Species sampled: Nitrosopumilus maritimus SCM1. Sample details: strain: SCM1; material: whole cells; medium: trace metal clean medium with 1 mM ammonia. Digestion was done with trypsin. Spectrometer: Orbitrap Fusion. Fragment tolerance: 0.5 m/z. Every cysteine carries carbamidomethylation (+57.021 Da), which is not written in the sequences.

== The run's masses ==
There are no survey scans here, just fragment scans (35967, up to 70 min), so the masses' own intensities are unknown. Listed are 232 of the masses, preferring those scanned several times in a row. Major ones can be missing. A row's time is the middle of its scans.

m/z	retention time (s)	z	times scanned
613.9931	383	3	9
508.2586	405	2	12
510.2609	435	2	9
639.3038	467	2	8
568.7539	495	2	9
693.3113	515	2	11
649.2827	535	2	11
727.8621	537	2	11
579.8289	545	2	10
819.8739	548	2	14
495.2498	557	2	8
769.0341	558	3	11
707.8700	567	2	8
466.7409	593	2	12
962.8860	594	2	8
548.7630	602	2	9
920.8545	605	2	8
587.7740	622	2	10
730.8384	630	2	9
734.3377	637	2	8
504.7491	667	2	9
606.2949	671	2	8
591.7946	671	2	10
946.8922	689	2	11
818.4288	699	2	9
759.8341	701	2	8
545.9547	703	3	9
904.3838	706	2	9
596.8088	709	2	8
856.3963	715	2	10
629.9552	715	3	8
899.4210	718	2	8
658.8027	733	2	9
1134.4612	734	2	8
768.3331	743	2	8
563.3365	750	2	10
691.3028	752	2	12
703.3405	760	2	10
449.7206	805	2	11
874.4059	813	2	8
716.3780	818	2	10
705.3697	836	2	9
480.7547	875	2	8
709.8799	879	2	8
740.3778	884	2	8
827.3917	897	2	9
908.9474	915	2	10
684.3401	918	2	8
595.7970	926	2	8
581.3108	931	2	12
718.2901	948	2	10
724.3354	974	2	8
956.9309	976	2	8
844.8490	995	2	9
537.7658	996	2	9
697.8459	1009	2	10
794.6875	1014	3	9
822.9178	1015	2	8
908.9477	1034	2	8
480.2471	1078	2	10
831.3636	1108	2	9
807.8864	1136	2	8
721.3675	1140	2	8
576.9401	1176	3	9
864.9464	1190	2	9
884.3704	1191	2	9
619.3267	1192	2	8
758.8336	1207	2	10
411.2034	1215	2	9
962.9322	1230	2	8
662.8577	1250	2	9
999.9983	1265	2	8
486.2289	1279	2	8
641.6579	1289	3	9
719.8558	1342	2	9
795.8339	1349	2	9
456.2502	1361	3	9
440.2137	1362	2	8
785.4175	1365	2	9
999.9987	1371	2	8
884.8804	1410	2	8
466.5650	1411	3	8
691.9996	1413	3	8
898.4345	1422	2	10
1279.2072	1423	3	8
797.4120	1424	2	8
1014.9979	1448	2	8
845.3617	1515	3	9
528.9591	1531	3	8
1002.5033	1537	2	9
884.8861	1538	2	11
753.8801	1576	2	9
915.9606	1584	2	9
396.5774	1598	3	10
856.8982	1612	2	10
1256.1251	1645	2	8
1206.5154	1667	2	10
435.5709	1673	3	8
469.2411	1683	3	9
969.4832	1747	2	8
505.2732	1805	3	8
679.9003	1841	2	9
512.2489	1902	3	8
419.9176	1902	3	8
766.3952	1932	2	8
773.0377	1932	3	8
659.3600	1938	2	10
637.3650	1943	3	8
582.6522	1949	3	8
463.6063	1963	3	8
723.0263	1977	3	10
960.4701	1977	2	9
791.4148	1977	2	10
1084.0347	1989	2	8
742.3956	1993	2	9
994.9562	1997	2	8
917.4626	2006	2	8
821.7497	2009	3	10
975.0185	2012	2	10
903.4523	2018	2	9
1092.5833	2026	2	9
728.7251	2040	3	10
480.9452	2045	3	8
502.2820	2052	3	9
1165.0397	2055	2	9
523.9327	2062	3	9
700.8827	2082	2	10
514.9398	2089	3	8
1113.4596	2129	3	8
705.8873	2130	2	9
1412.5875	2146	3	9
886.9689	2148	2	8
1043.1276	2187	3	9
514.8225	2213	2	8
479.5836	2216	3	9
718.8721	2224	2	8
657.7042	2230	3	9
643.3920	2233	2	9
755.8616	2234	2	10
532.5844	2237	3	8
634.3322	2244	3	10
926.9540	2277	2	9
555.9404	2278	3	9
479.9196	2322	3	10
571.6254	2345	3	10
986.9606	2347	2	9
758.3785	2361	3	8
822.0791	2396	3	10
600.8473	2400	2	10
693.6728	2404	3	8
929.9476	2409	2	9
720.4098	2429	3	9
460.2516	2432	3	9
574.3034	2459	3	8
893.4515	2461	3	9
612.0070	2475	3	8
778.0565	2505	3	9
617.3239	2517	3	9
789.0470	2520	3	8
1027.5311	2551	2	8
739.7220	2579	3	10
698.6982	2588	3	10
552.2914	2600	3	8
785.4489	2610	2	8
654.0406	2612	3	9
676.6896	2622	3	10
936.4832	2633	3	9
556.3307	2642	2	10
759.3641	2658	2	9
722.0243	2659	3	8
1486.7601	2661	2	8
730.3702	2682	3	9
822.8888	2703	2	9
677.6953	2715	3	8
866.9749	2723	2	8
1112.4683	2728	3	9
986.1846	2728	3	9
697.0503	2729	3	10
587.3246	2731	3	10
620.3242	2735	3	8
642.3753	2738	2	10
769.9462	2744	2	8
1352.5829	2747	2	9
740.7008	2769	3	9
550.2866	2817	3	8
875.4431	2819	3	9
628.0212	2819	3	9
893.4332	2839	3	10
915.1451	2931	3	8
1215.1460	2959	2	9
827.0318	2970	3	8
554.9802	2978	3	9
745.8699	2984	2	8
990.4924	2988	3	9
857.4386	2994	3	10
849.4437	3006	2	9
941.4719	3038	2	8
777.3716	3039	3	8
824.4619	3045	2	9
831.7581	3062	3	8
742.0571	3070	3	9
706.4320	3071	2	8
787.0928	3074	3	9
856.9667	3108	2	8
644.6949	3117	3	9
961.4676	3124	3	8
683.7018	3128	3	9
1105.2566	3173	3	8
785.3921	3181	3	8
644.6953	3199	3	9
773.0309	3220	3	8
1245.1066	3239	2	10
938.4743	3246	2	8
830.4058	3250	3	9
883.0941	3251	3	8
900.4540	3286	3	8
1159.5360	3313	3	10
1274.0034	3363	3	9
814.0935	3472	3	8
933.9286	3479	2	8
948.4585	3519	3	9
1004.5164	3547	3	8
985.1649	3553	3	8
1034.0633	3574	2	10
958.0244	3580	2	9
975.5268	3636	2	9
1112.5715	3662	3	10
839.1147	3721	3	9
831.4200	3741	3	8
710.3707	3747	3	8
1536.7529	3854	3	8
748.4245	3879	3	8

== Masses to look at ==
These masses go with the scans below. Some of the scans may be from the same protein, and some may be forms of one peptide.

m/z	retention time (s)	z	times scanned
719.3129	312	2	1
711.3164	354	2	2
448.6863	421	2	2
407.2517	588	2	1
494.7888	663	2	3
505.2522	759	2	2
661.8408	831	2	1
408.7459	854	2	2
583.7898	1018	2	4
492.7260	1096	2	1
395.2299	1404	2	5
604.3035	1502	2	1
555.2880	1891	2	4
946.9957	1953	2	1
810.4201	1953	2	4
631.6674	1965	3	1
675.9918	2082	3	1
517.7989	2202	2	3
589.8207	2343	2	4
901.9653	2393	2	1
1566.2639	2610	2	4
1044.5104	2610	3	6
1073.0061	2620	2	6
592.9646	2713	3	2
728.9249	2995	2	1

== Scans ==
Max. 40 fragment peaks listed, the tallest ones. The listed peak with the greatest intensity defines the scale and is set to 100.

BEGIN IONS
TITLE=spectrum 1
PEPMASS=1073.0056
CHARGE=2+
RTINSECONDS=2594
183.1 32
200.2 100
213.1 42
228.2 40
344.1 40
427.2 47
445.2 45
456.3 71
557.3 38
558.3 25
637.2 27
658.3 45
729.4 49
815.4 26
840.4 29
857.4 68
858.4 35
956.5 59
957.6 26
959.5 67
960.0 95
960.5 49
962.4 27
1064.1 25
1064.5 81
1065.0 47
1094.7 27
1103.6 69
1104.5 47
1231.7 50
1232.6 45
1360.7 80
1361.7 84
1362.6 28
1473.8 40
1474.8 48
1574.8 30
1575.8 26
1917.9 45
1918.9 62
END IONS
Putative peptide: QVPDMTIEQFVQATCYSK
Reliability: confident
Close rivals: none close
From: Small ribosomal subunit protein eS1 (rps3ae, A9A4V4)
Annotated peaks: {"557.3": "y4", "658.3": "y5", "729.4": "y6", "857.4": "y7", "956.5": "y8", "1103.6": "y9", "1231.7": "y10", "1360.7": "y11", "1473.8": "y12", "1574.8": "y13", "1917.9": "y16", "959.5": "y16++", "228.2": "b2", "840.4": "y7-NH3", "200.2": "a2", "1064.1": "parent-H2O++", "858.4": "y7 iso1", "957.6": "y8 iso1", "1104.5": "y9 iso1", "1232.6": "y10 iso1", "1361.7": "y11 iso1", "1575.8": "y13 iso1", "1918.9": "y16 iso1"}

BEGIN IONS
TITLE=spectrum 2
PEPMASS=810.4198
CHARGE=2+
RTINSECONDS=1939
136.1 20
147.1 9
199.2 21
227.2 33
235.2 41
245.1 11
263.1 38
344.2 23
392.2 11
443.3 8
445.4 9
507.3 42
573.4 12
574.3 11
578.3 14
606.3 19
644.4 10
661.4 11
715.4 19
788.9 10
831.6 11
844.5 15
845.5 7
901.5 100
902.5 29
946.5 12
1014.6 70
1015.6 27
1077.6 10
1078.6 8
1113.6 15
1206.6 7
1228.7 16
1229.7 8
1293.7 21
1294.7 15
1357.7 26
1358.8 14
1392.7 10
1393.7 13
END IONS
Putative peptide: YVEDVIGEAAQNAIK
Reliability: confident
Close rivals: none close
From: Phosphoglycerate kinase (pgk, A9A1Y3)
Annotated peaks: {"147.1": "y1", "445.4": "y4", "573.4": "y5", "644.4": "y6", "715.4": "y7", "844.5": "y8", "901.5": "y9", "1014.6": "y10", "1113.6": "y11", "1228.7": "y12", "1357.7": "y13", "263.1": "b2", "392.2": "b3", "507.3": "b4", "606.3": "b5", "245.1": "b2-H2O", "235.2": "a2", "578.3": "a5", "845.5": "y8 iso1", "902.5": "y9 iso1", "1015.6": "y10 iso1", "1229.7": "y12 iso1", "1358.8": "y13 iso1"}

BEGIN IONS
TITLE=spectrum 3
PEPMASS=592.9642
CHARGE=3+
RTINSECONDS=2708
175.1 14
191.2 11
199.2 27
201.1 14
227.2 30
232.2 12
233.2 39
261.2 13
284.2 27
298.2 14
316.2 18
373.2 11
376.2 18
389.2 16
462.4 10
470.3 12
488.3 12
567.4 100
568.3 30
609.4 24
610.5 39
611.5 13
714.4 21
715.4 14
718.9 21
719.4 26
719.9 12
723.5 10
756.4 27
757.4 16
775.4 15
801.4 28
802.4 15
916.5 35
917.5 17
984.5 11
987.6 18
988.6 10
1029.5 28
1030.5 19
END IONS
Putative peptide: LFDLCVLDSFPSAHR
Reliability: confident
Close rivals: none close
From: Phosphoglycerate kinase (pgk, A9A1Y3)
Annotated peaks: {"175.1": "y1", "470.3": "y4", "567.4": "y5", "284.2": "y5++", "714.4": "y6", "801.4": "y7", "916.5": "y8", "1029.5": "y9", "261.2": "b2", "376.2": "b3", "233.2": "a2", "568.3": "y5 iso1", "802.4": "y7 iso1", "917.5": "y8 iso1", "1030.5": "y9 iso1"}

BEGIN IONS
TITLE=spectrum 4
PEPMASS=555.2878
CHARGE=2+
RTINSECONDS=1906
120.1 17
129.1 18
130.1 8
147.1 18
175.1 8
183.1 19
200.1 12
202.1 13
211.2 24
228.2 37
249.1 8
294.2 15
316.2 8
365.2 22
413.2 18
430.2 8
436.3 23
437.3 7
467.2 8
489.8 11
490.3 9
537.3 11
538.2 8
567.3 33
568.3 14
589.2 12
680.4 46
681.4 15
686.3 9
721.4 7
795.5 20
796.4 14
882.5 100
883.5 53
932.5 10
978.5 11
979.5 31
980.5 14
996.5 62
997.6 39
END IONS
Putative peptide: INSDIMAAFK
Reliability: confident
Close rivals: none close
From: Small ribosomal subunit protein eS1 (rps3ae, A9A4V4)
Annotated peaks: {"147.1": "y1", "294.2": "y2", "365.2": "y3", "436.3": "y4", "567.3": "y5", "680.4": "y6", "795.5": "y7", "882.5": "y8", "996.5": "y9", "228.2": "b2", "430.2": "b4", "129.1": "y1-H2O", "978.5": "y9-H2O", "979.5": "y9-NH3", "489.8": "y9-H2O++", "211.2": "b2-NH3", "413.2": "b4-NH3", "200.1": "a2", "120.1": "immonium F", "437.3": "y4 iso1", "568.3": "y5 iso1", "681.4": "y6 iso1", "883.5": "y8 iso1", "980.5": "y9-NH3 iso1", "997.6": "y9 iso1"}

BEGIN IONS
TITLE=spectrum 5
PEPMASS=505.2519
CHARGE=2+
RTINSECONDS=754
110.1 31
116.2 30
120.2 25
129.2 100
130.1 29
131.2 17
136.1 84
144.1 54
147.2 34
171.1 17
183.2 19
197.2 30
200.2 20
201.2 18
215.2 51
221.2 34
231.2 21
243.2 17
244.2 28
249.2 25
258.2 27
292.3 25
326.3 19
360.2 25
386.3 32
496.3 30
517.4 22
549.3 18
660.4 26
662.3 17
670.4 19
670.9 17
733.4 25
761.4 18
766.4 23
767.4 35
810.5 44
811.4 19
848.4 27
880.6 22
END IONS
Putative peptide: AQNSIFSDK
Reliability: probable
Close rivals: none close
From: ORC1-type DNA replication protein (Nmar_1683, A9A2Q2)
Annotated peaks: {"147.2": "y1", "810.5": "y7", "200.2": "b2", "129.2": "y1-H2O", "244.2": "y2-H2O", "183.2": "b2-NH3", "120.2": "immonium F", "811.4": "y7 iso1"}

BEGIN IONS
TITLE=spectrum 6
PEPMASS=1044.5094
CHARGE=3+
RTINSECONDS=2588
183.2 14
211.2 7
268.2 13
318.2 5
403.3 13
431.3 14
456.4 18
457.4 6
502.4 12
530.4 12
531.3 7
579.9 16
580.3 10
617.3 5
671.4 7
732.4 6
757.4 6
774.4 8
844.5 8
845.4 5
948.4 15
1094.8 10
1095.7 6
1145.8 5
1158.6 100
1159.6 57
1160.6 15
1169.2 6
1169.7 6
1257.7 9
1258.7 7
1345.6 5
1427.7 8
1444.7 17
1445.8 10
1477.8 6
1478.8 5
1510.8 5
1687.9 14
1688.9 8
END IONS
Putative peptide: WVTVNAPDSFNNVPIGYVPITDDENAAGR
Reliability: probable
Close rivals: none close
From: Small ribosomal subunit protein eS1 (rps3ae, A9A4V4)
Annotated peaks: {"617.3": "y6", "732.4": "y7", "948.4": "y9", "1158.6": "y11", "579.9": "y11++", "1257.7": "y12", "1477.8": "y14", "1687.9": "y16", "844.5": "y16++", "671.4": "b6", "1345.6": "b12", "1444.7": "b13", "268.2": "b2-H2O", "1427.7": "b13-NH3", "1159.6": "y11 iso1", "1258.7": "y12 iso1", "1445.8": "b13 iso1", "1478.8": "y14 iso1", "1688.9": "y16 iso1"}

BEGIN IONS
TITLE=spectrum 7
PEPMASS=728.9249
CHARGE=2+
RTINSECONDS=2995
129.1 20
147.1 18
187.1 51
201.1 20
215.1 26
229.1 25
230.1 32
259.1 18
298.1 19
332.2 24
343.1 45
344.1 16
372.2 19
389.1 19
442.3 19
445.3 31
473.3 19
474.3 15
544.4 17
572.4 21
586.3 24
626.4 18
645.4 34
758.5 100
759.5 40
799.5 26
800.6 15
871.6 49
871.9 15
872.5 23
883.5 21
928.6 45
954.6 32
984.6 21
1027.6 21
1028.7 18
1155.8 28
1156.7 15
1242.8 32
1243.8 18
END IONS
Putative peptide: DVSGNLILTVLGQK
Reliability: confident
Close rivals: none close
From: ABC-3 protein (Nmar_0331, A9A443)
Annotated peaks: {"147.1": "y1", "332.2": "y3", "445.3": "y4", "544.4": "y5", "645.4": "y6", "758.5": "y7", "871.6": "y8", "984.6": "y9", "1155.8": "y11", "1242.8": "y12", "215.1": "b2", "473.3": "b5", "586.3": "b6", "129.1": "y1-H2O", "187.1": "a2", "759.5": "y7 iso1", "1156.7": "y11 iso1", "1243.8": "y12 iso1"}

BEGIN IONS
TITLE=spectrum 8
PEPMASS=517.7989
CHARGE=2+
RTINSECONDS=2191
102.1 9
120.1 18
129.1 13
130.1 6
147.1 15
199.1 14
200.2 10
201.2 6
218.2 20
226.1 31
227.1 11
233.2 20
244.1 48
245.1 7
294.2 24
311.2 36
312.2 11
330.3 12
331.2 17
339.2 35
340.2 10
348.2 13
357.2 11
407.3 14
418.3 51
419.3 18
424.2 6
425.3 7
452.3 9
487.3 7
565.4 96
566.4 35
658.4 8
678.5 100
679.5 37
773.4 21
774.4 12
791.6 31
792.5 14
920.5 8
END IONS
Putative peptide: ENILFSLAK
Reliability: confident
Close rivals: none close
From: Ribose 5-phosphate isomerase A (Nmar_0218, A9A2Y6)
Annotated peaks: {"147.1": "y1", "218.2": "y2", "331.2": "y3", "418.3": "y4", "565.4": "y5", "678.5": "y6", "791.6": "y7", "244.1": "b2", "357.2": "b3", "129.1": "y1-H2O", "226.1": "b2-H2O", "339.2": "b3-H2O", "452.3": "b4-H2O", "102.1": "a1", "120.1": "immonium F", "419.3": "y4 iso1", "566.4": "y5 iso1", "679.5": "y6 iso1", "792.5": "y7 iso1"}

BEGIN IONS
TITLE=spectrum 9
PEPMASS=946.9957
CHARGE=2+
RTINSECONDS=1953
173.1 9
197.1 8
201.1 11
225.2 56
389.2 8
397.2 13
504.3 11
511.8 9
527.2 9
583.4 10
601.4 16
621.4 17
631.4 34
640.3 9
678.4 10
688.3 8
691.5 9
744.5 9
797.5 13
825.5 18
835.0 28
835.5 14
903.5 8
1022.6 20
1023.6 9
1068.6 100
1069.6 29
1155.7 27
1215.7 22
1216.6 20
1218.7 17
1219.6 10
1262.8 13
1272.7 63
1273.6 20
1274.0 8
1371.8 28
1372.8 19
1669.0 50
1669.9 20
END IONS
Putative peptide: SHPSIVGFPQVLPACAGR
Reliability: probable
Close rivals: none close
From: Phosphoglycerate kinase (pgk, A9A1Y3)
Annotated peaks: {"631.4": "y6", "744.5": "y7", "1068.6": "y10", "1215.7": "y11", "1272.7": "y12", "1371.8": "y13", "1669.0": "y16", "835.0": "y16++", "903.5": "y17++", "225.2": "b2", "621.4": "b6", "678.4": "b7", "825.5": "b8", "1262.8": "b12", "504.3": "b5-H2O", "197.1": "a2", "797.5": "a8", "1022.6": "a10", "1069.6": "y10 iso1", "1216.6": "y11 iso1", "1273.6": "y12 iso1", "1372.8": "y13 iso1", "1669.9": "y16 iso1"}

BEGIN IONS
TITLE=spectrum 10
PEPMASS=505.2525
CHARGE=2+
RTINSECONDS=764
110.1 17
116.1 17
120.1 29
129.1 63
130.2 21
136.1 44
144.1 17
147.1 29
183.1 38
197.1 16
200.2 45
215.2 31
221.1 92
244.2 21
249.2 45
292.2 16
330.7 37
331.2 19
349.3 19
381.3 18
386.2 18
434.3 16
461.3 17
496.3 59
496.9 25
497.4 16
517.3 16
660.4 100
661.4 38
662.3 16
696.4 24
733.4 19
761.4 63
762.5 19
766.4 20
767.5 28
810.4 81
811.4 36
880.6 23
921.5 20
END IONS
The same precursor as scan 5 and at about the same time. The peaks in common include scan 5's b2, y1 and y7.
Putative peptide: AQNSIFSDK
Reliability: confident
Close rivals: none close
From: ORC1-type DNA replication protein (Nmar_1683, A9A2Q2)
Annotated peaks: {"147.1": "y1", "349.3": "y3", "696.4": "y6", "810.4": "y7", "200.2": "b2", "129.1": "y1-H2O", "244.2": "y2-H2O", "331.2": "y3-H2O", "921.5": "y8-NH3", "183.1": "b2-NH3", "120.1": "immonium F", "811.4": "y7 iso1"}

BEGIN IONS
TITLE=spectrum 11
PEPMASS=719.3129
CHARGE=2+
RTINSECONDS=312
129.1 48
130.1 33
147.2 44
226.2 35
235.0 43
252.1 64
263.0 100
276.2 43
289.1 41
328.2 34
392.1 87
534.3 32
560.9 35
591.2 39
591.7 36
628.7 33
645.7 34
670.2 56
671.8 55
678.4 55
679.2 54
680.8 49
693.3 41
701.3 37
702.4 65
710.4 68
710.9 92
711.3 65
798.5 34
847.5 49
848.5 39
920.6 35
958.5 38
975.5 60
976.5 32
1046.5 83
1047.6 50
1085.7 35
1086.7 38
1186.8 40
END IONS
Putative peptide: M[Oxidation]DEAQQNSEIEK
Reliability: confident
Close rivals: none close
From: Uncharacterized protein (Nmar_1082, A9A4K0)
Annotated peaks: {"147.2": "y1", "276.2": "y2", "847.5": "y7", "975.5": "y8", "1046.5": "y9", "263.0": "b2", "392.1": "b3", "591.2": "b5", "129.1": "y1-H2O", "235.0": "a2", "710.4": "parent-H2O++", "976.5": "y8 iso1", "1047.6": "y9 iso1"}

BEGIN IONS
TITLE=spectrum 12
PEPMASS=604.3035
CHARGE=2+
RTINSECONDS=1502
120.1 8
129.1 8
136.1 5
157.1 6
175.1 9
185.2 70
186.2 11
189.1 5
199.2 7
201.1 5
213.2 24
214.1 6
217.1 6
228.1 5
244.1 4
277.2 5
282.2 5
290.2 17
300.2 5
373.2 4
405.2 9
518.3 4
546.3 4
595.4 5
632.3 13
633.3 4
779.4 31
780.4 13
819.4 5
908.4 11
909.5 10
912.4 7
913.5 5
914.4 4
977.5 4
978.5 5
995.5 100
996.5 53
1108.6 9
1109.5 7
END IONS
Putative peptide: VLSEFNLDDR
Reliability: confident
Close rivals: none close
From: ORC1-type DNA replication protein (Nmar_1683, A9A2Q2)
Annotated peaks: {"175.1": "y1", "290.2": "y2", "405.2": "y3", "518.3": "y4", "632.3": "y5", "779.4": "y6", "908.4": "y7", "995.5": "y8", "1108.6": "y9", "213.2": "b2", "300.2": "b3", "157.1": "y1-H2O", "977.5": "y8-H2O", "978.5": "y8-NH3", "282.2": "b3-H2O", "185.2": "a2", "595.4": "parent-H2O++", "120.1": "immonium F", "633.3": "y5 iso1", "780.4": "y6 iso1", "996.5": "y8 iso1", "1109.5": "y9 iso1"}

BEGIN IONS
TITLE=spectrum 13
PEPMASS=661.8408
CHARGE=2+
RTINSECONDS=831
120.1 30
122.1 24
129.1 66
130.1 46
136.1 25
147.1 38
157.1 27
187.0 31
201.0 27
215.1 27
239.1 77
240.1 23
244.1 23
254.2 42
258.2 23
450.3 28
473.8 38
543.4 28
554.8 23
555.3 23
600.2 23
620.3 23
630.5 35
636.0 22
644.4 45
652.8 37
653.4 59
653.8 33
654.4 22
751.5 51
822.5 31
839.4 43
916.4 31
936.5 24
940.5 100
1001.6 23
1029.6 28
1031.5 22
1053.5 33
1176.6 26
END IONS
Putative peptide: VDGDNASTIFKR
Reliability: probable
Close rivals: none close
From: Small ribosomal subunit protein eS1 (rps3ae, A9A4V4)
Annotated peaks: {"450.3": "y3", "751.5": "y6", "822.5": "y7", "936.5": "y8", "554.8": "y10++", "215.1": "b2", "157.1": "y1-H2O", "254.2": "b3-H2O", "187.0": "a2", "244.1": "a3", "652.8": "parent-H2O++", "120.1": "immonium F"}

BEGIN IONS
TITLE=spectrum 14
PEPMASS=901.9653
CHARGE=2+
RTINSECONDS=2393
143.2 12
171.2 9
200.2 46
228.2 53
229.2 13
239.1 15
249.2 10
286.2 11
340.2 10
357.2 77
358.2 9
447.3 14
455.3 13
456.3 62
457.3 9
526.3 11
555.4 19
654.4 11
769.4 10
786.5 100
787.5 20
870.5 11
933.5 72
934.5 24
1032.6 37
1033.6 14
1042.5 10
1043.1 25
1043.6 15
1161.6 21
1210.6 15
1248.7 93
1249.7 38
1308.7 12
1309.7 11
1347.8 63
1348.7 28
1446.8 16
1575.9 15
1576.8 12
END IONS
Putative peptide: NIEVVSEVFPLEDANK
Reliability: confident
Close rivals: none close
From: Alcohol dehydrogenase GroES domain protein (Nmar_1193, A9A5T4)
Annotated peaks: {"447.3": "y4", "786.5": "y7", "933.5": "y8", "1032.6": "y9", "1161.6": "y10", "1248.7": "y11", "1347.8": "y12", "1446.8": "y13", "1575.9": "y14", "228.2": "b2", "357.2": "b3", "456.3": "b4", "555.4": "b5", "870.5": "b8", "769.4": "y7-NH3", "340.2": "b3-NH3", "1210.6": "b11-NH3", "200.2": "a2", "358.2": "b3 iso1", "457.3": "b4 iso1", "787.5": "y7 iso1", "934.5": "y8 iso1", "1033.6": "y9 iso1", "1249.7": "y11 iso1", "1348.7": "y12 iso1", "1576.8": "y14 iso1"}

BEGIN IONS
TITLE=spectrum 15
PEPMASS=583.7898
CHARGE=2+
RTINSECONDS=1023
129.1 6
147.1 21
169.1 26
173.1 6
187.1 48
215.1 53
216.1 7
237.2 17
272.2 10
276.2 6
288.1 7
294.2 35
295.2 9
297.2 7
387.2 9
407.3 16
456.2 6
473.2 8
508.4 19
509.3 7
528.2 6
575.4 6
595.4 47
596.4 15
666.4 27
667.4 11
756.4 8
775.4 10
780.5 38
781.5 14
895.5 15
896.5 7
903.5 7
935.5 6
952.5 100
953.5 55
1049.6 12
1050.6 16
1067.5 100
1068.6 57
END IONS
Compared with scan 13, the neutral mass is about 156.10 Da lighter. The peaks in common include that scan's b2. Shifted by that mass: scan 13's y3 to 294.2 (y2 here), y6 to 595.4 (y5 here), y7 to 666.4 (y6 here), y8 to 780.5 (y7 here).
Putative peptide: VDGDNASTIFK
Reliability: confident
Close rivals: none close
From: Small ribosomal subunit protein eS1 (rps3ae, A9A4V4)
Annotated peaks: {"147.1": "y1", "294.2": "y2", "407.3": "y3", "508.4": "y4", "595.4": "y5", "666.4": "y6", "780.5": "y7", "895.5": "y8", "952.5": "y9", "1067.5": "y10", "215.1": "b2", "272.2": "b3", "387.2": "b4", "129.1": "y1-H2O", "276.2": "y2-H2O", "935.5": "y9-NH3", "1049.6": "y10-H2O", "1050.6": "y10-NH3", "187.1": "a2", "473.2": "a5", "509.3": "y4 iso1", "596.4": "y5 iso1", "667.4": "y6 iso1", "781.5": "y7 iso1", "896.5": "y8 iso1", "953.5": "y9 iso1", "1068.6": "y10 iso1"}

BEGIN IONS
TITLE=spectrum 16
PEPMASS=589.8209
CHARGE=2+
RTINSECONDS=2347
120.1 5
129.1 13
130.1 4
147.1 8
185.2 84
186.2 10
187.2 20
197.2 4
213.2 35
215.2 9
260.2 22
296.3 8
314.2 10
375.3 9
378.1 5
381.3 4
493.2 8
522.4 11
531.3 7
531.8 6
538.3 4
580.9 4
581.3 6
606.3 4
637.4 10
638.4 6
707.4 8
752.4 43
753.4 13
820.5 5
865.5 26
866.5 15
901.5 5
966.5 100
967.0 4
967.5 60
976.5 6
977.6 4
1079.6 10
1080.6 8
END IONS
Putative peptide: VLTLDDFDLK
Reliability: confident
Close rivals: none close
From: Phosphoglycerate kinase (pgk, A9A1Y3)
Annotated peaks: {"147.1": "y1", "260.2": "y2", "375.3": "y3", "522.4": "y4", "637.4": "y5", "752.4": "y6", "865.5": "y7", "966.5": "y8", "1079.6": "y9", "213.2": "b2", "314.2": "b3", "129.1": "y1-H2O", "531.3": "y9-H2O++", "296.3": "b3-H2O", "901.5": "b8-H2O", "185.2": "a2", "580.9": "parent-H2O++", "120.1": "immonium F", "753.4": "y6 iso1", "866.5": "y7 iso1", "1080.6": "y9 iso1"}

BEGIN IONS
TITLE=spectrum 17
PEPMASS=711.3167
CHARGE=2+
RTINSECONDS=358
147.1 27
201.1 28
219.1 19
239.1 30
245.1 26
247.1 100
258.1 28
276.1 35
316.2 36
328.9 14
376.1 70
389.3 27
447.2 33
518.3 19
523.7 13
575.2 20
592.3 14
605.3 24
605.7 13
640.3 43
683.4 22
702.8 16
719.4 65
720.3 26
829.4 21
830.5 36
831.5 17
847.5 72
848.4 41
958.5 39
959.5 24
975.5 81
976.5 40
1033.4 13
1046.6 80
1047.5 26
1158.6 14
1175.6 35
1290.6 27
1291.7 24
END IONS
Against scan 11, this peptide measures about 15.99 Da lighter. The peaks in common include that scan's y1, y2, y7, y8 and y9. Shifted by that mass: that scan's b2 to 247.1, b3 to 376.1, b5 to 575.2.
Putative peptide: MDEAQQNSEIEK
Reliability: confident
Close rivals: none close
From: Uncharacterized protein (Nmar_1082, A9A4K0)
Annotated peaks: {"147.1": "y1", "276.1": "y2", "389.3": "y3", "518.3": "y4", "605.3": "y5", "719.4": "y6", "847.5": "y7", "975.5": "y8", "1046.6": "y9", "523.7": "y9++", "1175.6": "y10", "1290.6": "y11", "247.1": "b2", "376.1": "b3", "447.2": "b4", "575.2": "b5", "1033.4": "b9", "258.1": "y2-H2O", "829.4": "y7-H2O", "958.5": "y8-NH3", "1158.6": "y10-NH3", "219.1": "a2", "720.3": "y6 iso1", "848.4": "y7 iso1", "959.5": "y8-NH3 iso1", "976.5": "y8 iso1", "1047.5": "y9 iso1", "1291.7": "y11 iso1"}

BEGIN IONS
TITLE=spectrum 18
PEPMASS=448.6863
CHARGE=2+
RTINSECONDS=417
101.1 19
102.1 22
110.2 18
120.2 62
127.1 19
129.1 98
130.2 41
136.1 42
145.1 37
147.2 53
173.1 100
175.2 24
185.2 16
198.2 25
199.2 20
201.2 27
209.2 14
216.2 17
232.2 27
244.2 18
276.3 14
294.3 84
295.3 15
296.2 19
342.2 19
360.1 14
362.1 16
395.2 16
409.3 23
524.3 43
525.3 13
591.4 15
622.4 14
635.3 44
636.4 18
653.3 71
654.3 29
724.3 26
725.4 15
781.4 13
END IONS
Putative peptide: DGAEDDFK
Reliability: confident
Close rivals: none close
From: Antibiotic biosynthesis monooxygenase (Nmar_1116, A9A4N4)
Annotated peaks: {"147.2": "y1", "294.3": "y2", "409.3": "y3", "524.3": "y4", "653.3": "y5", "724.3": "y6", "781.4": "y7", "173.1": "b2", "244.2": "b3", "129.1": "y1-H2O", "276.3": "y2-H2O", "145.1": "a2", "216.2": "a3", "120.2": "immonium F", "525.3": "y4 iso1", "654.3": "y5 iso1", "725.4": "y6 iso1"}

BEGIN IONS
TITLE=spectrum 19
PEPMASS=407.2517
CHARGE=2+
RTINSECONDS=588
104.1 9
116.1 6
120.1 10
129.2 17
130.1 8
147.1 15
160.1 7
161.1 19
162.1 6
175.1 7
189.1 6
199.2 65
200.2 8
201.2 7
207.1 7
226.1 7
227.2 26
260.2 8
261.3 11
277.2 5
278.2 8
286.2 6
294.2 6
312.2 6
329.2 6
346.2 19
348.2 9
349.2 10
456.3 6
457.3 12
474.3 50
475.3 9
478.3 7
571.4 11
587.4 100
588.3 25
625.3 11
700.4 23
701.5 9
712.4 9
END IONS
Putative peptide: LLIQNGR
Reliability: confident
Close rivals: none close
From: Phosphoglycerate kinase (pgk, A9A1Y3)
Annotated peaks: {"175.1": "y1", "346.2": "y3", "474.3": "y4", "587.4": "y5", "294.2": "y5++", "700.4": "y6", "227.2": "b2", "329.2": "y3-NH3", "456.3": "y4-H2O", "457.3": "y4-NH3", "199.2": "a2", "475.3": "y4 iso1", "588.3": "y5 iso1", "701.5": "y6 iso1"}

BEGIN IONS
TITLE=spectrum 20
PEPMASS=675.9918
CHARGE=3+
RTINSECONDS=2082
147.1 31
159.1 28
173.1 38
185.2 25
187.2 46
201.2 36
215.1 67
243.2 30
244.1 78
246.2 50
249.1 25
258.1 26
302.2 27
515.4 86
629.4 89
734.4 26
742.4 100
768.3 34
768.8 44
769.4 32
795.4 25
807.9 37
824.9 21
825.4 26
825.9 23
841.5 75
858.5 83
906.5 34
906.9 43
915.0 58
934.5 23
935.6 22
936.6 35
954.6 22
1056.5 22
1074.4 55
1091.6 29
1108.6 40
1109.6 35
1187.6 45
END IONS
Putative peptide: LTYINDEGWHSTSDLFK
Reliability: probable
Close rivals: none close
From: ORC1-type DNA replication protein (Nmar_1683, A9A2Q2)
Annotated peaks: {"147.1": "y1", "934.5": "y8", "768.8": "y13++", "824.9": "y14++", "906.9": "y15++", "215.1": "b2", "187.2": "a2", "159.1": "immonium W"}

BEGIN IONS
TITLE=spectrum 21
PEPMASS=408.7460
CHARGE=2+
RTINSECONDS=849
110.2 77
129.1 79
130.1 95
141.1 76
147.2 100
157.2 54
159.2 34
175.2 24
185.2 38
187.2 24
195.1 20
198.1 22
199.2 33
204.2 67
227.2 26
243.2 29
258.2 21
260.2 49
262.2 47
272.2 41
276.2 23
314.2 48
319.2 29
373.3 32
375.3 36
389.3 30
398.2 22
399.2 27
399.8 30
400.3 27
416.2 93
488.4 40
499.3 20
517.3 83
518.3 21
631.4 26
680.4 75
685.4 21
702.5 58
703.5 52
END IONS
Putative peptide: LADISLGK
Reliability: likely
Close rivals: SNEILLK (unlikely)
Annotated peaks under the best match: {"147.2": "y1", "204.2": "y2", "517.3": "y5", "703.5": "y7", "185.2": "b2", "129.1": "y1-H2O", "187.2": "y2-NH3", "499.3": "y5-H2O", "685.4": "y7-H2O", "157.2": "a2", "272.2": "a3", "399.8": "parent-H2O++", "518.3": "y5 iso1"}

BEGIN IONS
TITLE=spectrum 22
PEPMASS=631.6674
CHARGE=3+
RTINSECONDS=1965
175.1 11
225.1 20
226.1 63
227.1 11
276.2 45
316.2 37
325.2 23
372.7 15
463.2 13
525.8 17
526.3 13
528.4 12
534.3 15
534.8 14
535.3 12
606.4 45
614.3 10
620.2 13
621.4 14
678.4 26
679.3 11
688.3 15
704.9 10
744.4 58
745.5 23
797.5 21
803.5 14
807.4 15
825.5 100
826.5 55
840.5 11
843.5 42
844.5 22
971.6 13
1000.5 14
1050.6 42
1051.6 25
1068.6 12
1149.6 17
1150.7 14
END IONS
The same neutral mass as scan 9, in a different charge state and at about the same time. Recurring here: that scan's b2, b6, b7, b8, y7 and y10.
Putative peptide: SHPSIVGFPQVLPACAGR
Reliability: confident
Close rivals: none close
From: Phosphoglycerate kinase (pgk, A9A1Y3)
Annotated peaks: {"175.1": "y1", "463.2": "y4", "534.3": "y5", "316.2": "y6++", "744.4": "y7", "372.7": "y7++", "843.5": "y8", "971.6": "y9", "1068.6": "y10", "534.8": "y10++", "225.1": "b2", "621.4": "b6", "678.4": "b7", "825.5": "b8", "1050.6": "b10", "525.8": "b10++", "1149.6": "b11", "614.3": "y6-NH3", "807.4": "b8-H2O", "797.5": "a8", "679.3": "b7 iso1", "745.5": "y7 iso1", "826.5": "b8 iso1", "844.5": "y8 iso1", "1051.6": "b10 iso1", "1150.7": "b11 iso1"}

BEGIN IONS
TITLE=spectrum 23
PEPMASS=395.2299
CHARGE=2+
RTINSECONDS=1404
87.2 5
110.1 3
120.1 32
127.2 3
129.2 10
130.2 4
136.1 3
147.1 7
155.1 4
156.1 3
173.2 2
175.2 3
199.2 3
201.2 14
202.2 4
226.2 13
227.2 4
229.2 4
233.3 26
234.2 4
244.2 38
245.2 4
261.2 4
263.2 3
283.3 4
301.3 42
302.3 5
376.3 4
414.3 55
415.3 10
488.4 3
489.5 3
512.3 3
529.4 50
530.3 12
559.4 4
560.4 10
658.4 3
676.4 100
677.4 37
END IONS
Putative peptide: IFDLGPK
Reliability: confident
Close rivals: none close
From: Phosphoglycerate kinase (pgk, A9A1Y3)
Annotated peaks: {"147.1": "y1", "244.2": "y2", "301.3": "y3", "414.3": "y4", "529.4": "y5", "676.4": "y6", "261.2": "b2", "376.3": "b3", "489.5": "b4", "129.2": "y1-H2O", "226.2": "y2-H2O", "283.3": "y3-H2O", "512.3": "y5-NH3", "658.4": "y6-H2O", "233.3": "a2", "120.1": "immonium F", "415.3": "y4 iso1", "530.3": "y5 iso1", "677.4": "y6 iso1"}

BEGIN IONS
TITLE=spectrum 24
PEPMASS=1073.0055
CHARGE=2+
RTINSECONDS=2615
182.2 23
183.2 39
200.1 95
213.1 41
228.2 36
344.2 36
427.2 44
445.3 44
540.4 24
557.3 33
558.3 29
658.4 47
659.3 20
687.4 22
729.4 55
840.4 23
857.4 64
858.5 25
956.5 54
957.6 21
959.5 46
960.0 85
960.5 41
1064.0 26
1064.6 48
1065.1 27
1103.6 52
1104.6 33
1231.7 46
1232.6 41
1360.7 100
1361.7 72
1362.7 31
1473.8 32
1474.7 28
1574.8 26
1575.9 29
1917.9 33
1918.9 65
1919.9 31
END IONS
Same precursor as scan 1 and at about the same time. Recurring here: that scan's y8, y9, y10, y11, y12, y13, y16 and y16++.
Putative peptide: QVPDMTIEQFVQATCYSK
Reliability: confident
Close rivals: none close
From: Small ribosomal subunit protein eS1 (rps3ae, A9A4V4)
Annotated peaks: {"557.3": "y4", "658.4": "y5", "729.4": "y6", "857.4": "y7", "956.5": "y8", "1103.6": "y9", "1231.7": "y10", "1360.7": "y11", "1473.8": "y12", "1574.8": "y13", "1917.9": "y16", "959.5": "y16++", "228.2": "b2", "540.4": "y4-NH3", "840.4": "y7-NH3", "200.1": "a2", "1064.0": "parent-H2O++", "659.3": "y5 iso1", "858.5": "y7 iso1", "957.6": "y8 iso1", "1104.6": "y9 iso1", "1232.6": "y10 iso1", "1361.7": "y11 iso1", "1474.7": "y12 iso1", "1575.9": "y13 iso1"}

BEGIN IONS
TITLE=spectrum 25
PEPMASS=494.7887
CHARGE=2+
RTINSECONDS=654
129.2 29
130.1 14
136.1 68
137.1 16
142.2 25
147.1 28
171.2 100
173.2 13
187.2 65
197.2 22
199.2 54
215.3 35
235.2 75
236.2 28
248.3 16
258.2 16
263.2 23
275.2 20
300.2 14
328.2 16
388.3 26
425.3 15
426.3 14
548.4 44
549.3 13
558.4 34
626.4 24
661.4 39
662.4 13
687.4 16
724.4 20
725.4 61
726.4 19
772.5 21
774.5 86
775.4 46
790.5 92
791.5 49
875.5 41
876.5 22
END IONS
Putative peptide: VVEIGSGVTK
Reliability: probable
Close rivals: none close
From: Alcohol dehydrogenase GroES domain protein (Nmar_1193, A9A5T4)
Annotated peaks: {"147.1": "y1", "248.3": "y2", "548.4": "y6", "661.4": "y7", "790.5": "y8", "199.2": "b2", "328.2": "b3", "129.2": "y1-H2O", "772.5": "y8-H2O", "171.2": "a2", "300.2": "a3", "549.3": "y6 iso1", "662.4": "y7 iso1", "791.5": "y8 iso1"}

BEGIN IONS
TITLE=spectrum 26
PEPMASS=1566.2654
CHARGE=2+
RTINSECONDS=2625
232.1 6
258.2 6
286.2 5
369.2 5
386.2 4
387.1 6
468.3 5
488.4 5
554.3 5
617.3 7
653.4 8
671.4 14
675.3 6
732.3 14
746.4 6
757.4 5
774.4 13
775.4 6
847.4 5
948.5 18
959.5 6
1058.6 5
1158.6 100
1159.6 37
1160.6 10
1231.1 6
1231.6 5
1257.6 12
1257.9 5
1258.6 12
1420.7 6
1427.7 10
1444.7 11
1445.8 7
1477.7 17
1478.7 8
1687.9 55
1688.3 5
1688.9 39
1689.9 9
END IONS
Same neutral mass as scan 6, in a different charge state. Recurring here: scan 6's b13, y6, y7, y9, y11, y12, y14 and y16.
Putative peptide: WVTVNAPDSFNNVPIGYVPITDDENAAGR
Reliability: confident
Close rivals: none close
From: Small ribosomal subunit protein eS1 (rps3ae, A9A4V4)
Annotated peaks: {"232.1": "y2", "488.4": "y5", "617.3": "y6", "732.3": "y7", "847.4": "y8", "948.5": "y9", "1158.6": "y11", "1257.6": "y12", "1420.7": "y13", "1477.7": "y14", "1687.9": "y16", "1231.1": "y23++", "387.1": "b3", "671.4": "b6", "1231.6": "b11", "1444.7": "b13", "369.2": "b3-H2O", "468.3": "b4-H2O", "653.4": "b6-H2O", "1427.7": "b13-NH3", "258.2": "a2", "1159.6": "y11 iso1", "1445.8": "b13 iso1", "1478.7": "y14 iso1"}

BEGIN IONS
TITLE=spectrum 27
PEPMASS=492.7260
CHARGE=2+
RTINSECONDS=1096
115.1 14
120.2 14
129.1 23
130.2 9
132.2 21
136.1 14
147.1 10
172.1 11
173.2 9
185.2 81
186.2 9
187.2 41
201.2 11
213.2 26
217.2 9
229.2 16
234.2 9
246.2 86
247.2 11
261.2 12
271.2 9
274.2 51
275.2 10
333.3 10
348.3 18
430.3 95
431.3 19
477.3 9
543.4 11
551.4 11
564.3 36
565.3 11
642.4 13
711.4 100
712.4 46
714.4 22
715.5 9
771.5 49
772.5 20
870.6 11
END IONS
Putative peptide: SWFSESNK
Reliability: confident
Close rivals: none close
From: Antibiotic biosynthesis monooxygenase (Nmar_1116, A9A4N4)
Annotated peaks: {"147.1": "y1", "261.2": "y2", "348.3": "y3", "477.3": "y4", "564.3": "y5", "711.4": "y6", "274.2": "b2", "129.1": "y1-H2O", "246.2": "a2", "120.2": "immonium F", "565.3": "y5 iso1", "712.4": "y6 iso1"}

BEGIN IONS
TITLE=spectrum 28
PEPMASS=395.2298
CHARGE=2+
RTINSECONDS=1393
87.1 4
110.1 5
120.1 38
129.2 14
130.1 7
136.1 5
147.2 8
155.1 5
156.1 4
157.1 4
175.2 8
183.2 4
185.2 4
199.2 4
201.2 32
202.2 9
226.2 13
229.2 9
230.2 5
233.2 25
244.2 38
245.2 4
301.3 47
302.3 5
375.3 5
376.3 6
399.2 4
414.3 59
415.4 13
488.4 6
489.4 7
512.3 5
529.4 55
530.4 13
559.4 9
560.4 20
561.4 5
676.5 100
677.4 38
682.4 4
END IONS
Same precursor as scan 23 and at about the same time. The peaks in common include scan 23's b3, b4, y1, y2, y3, y4, y5 and y6.
Putative peptide: IFDLGPK
Reliability: confident
Close rivals: none close
From: Phosphoglycerate kinase (pgk, A9A1Y3)
Annotated peaks: {"147.2": "y1", "244.2": "y2", "301.3": "y3", "414.3": "y4", "529.4": "y5", "676.5": "y6", "376.3": "b3", "489.4": "b4", "129.2": "y1-H2O", "226.2": "y2-H2O", "512.3": "y5-NH3", "233.2": "a2", "120.1": "immonium F", "415.4": "y4 iso1", "530.4": "y5 iso1", "677.4": "y6 iso1"}

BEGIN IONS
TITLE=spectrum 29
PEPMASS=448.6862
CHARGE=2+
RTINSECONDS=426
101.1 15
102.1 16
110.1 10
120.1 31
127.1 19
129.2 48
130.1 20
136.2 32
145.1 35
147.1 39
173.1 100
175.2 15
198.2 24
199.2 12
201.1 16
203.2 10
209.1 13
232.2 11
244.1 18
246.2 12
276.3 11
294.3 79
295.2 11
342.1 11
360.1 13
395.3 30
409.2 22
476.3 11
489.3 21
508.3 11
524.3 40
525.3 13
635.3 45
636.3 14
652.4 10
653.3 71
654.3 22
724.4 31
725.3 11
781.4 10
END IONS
Same precursor as scan 18 and at about the same time. Shared peaks include that scan's b3, y1, y2, y3, y4, y5, y6 and y7.
Putative peptide: DGAEDDFK
Reliability: confident
Close rivals: none close
From: Antibiotic biosynthesis monooxygenase (Nmar_1116, A9A4N4)
Annotated peaks: {"147.1": "y1", "294.3": "y2", "409.2": "y3", "524.3": "y4", "653.3": "y5", "724.4": "y6", "781.4": "y7", "173.1": "b2", "244.1": "b3", "129.2": "y1-H2O", "276.3": "y2-H2O", "145.1": "a2", "120.1": "immonium F", "525.3": "y4 iso1", "654.3": "y5 iso1", "725.3": "y6 iso1"}

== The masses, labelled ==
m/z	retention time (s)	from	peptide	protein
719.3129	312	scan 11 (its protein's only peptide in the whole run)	M[Oxidation]DEAQQNSEIEK	Uncharacterized protein (A9A4K0) (rests on one peptide)
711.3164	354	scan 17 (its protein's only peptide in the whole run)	MDEAQQNSEIEK	Uncharacterized protein (A9A4K0) (rests on one peptide)
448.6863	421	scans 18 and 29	DGAEDDFK	Antibiotic biosynthesis monooxygenase (A9A4N4)
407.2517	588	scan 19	LLIQNGR	pgk
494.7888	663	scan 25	VVEIGSGVTK	Alcohol dehydrogenase GroES domain protein (A9A5T4)
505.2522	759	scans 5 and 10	AQNSIFSDK	ORC1-type DNA replication protein (A9A2Q2)
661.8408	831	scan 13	VDGDNASTIFKR	rps3ae
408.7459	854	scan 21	LADISLGK (uncertain)	-
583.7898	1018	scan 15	VDGDNASTIFK	rps3ae
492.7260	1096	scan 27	SWFSESNK	Antibiotic biosynthesis monooxygenase (A9A4N4)
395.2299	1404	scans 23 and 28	IFDLGPK	pgk
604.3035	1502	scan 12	VLSEFNLDDR	ORC1-type DNA replication protein (A9A2Q2)
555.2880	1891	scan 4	INSDIMAAFK	rps3ae
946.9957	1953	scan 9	SHPSIVGFPQVLPACAGR	pgk
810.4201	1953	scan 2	YVEDVIGEAAQNAIK	pgk
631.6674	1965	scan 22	SHPSIVGFPQVLPACAGR	pgk
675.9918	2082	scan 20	LTYINDEGWHSTSDLFK	ORC1-type DNA replication protein (A9A2Q2)
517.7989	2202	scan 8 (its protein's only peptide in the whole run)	ENILFSLAK	Ribose 5-phosphate isomerase A (A9A2Y6) (rests on one peptide)
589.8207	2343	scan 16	VLTLDDFDLK	pgk
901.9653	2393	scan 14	NIEVVSEVFPLEDANK	Alcohol dehydrogenase GroES domain protein (A9A5T4)
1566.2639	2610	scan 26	WVTVNAPDSFNNVPIGYVPITDDENAAGR	rps3ae
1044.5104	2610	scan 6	WVTVNAPDSFNNVPIGYVPITDDENAAGR	rps3ae
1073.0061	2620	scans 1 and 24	QVPDMTIEQFVQATCYSK	rps3ae
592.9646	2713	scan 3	LFDLCVLDSFPSAHR	pgk
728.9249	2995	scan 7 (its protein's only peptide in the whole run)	DVSGNLILTVLGQK	ABC-3 protein (A9A443) (rests on one peptide)

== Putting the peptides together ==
- Scans 1, 4, 6, 13, 15, 24 and 26: 5 peptides of Small ribosomal subunit protein eS1 (rps3ae, A9A4V4). These scans cover residues 17-45, 73-84 and 148-175 of its 203 residues.
- Scans 2, 3, 9, 16, 19, 22, 23 and 28: 6 peptides of Phosphoglycerate kinase (pgk, A9A1Y3). These scans cover residues 9-18, 94-108, 148-180, 218-224 and 300-306 of its 408 residues.
- Scans 5, 10, 12 and 20: 3 peptides of ORC1-type DNA replication protein (Nmar_1683, A9A2Q2). These scans cover residues 19-27, 194-203 and 317-333 of its 439 residues.
- Scans 14 and 25: 2 peptides of Alcohol dehydrogenase GroES domain protein (Nmar_1193, A9A5T4). These scans cover residues 78-87 and 311-326 of its 344 residues.
- Scans 18, 27 and 29: 2 peptides of Antibiotic biosynthesis monooxygenase (Nmar_1116, A9A4N4). These scans cover residues 12-27 of its 94 residues.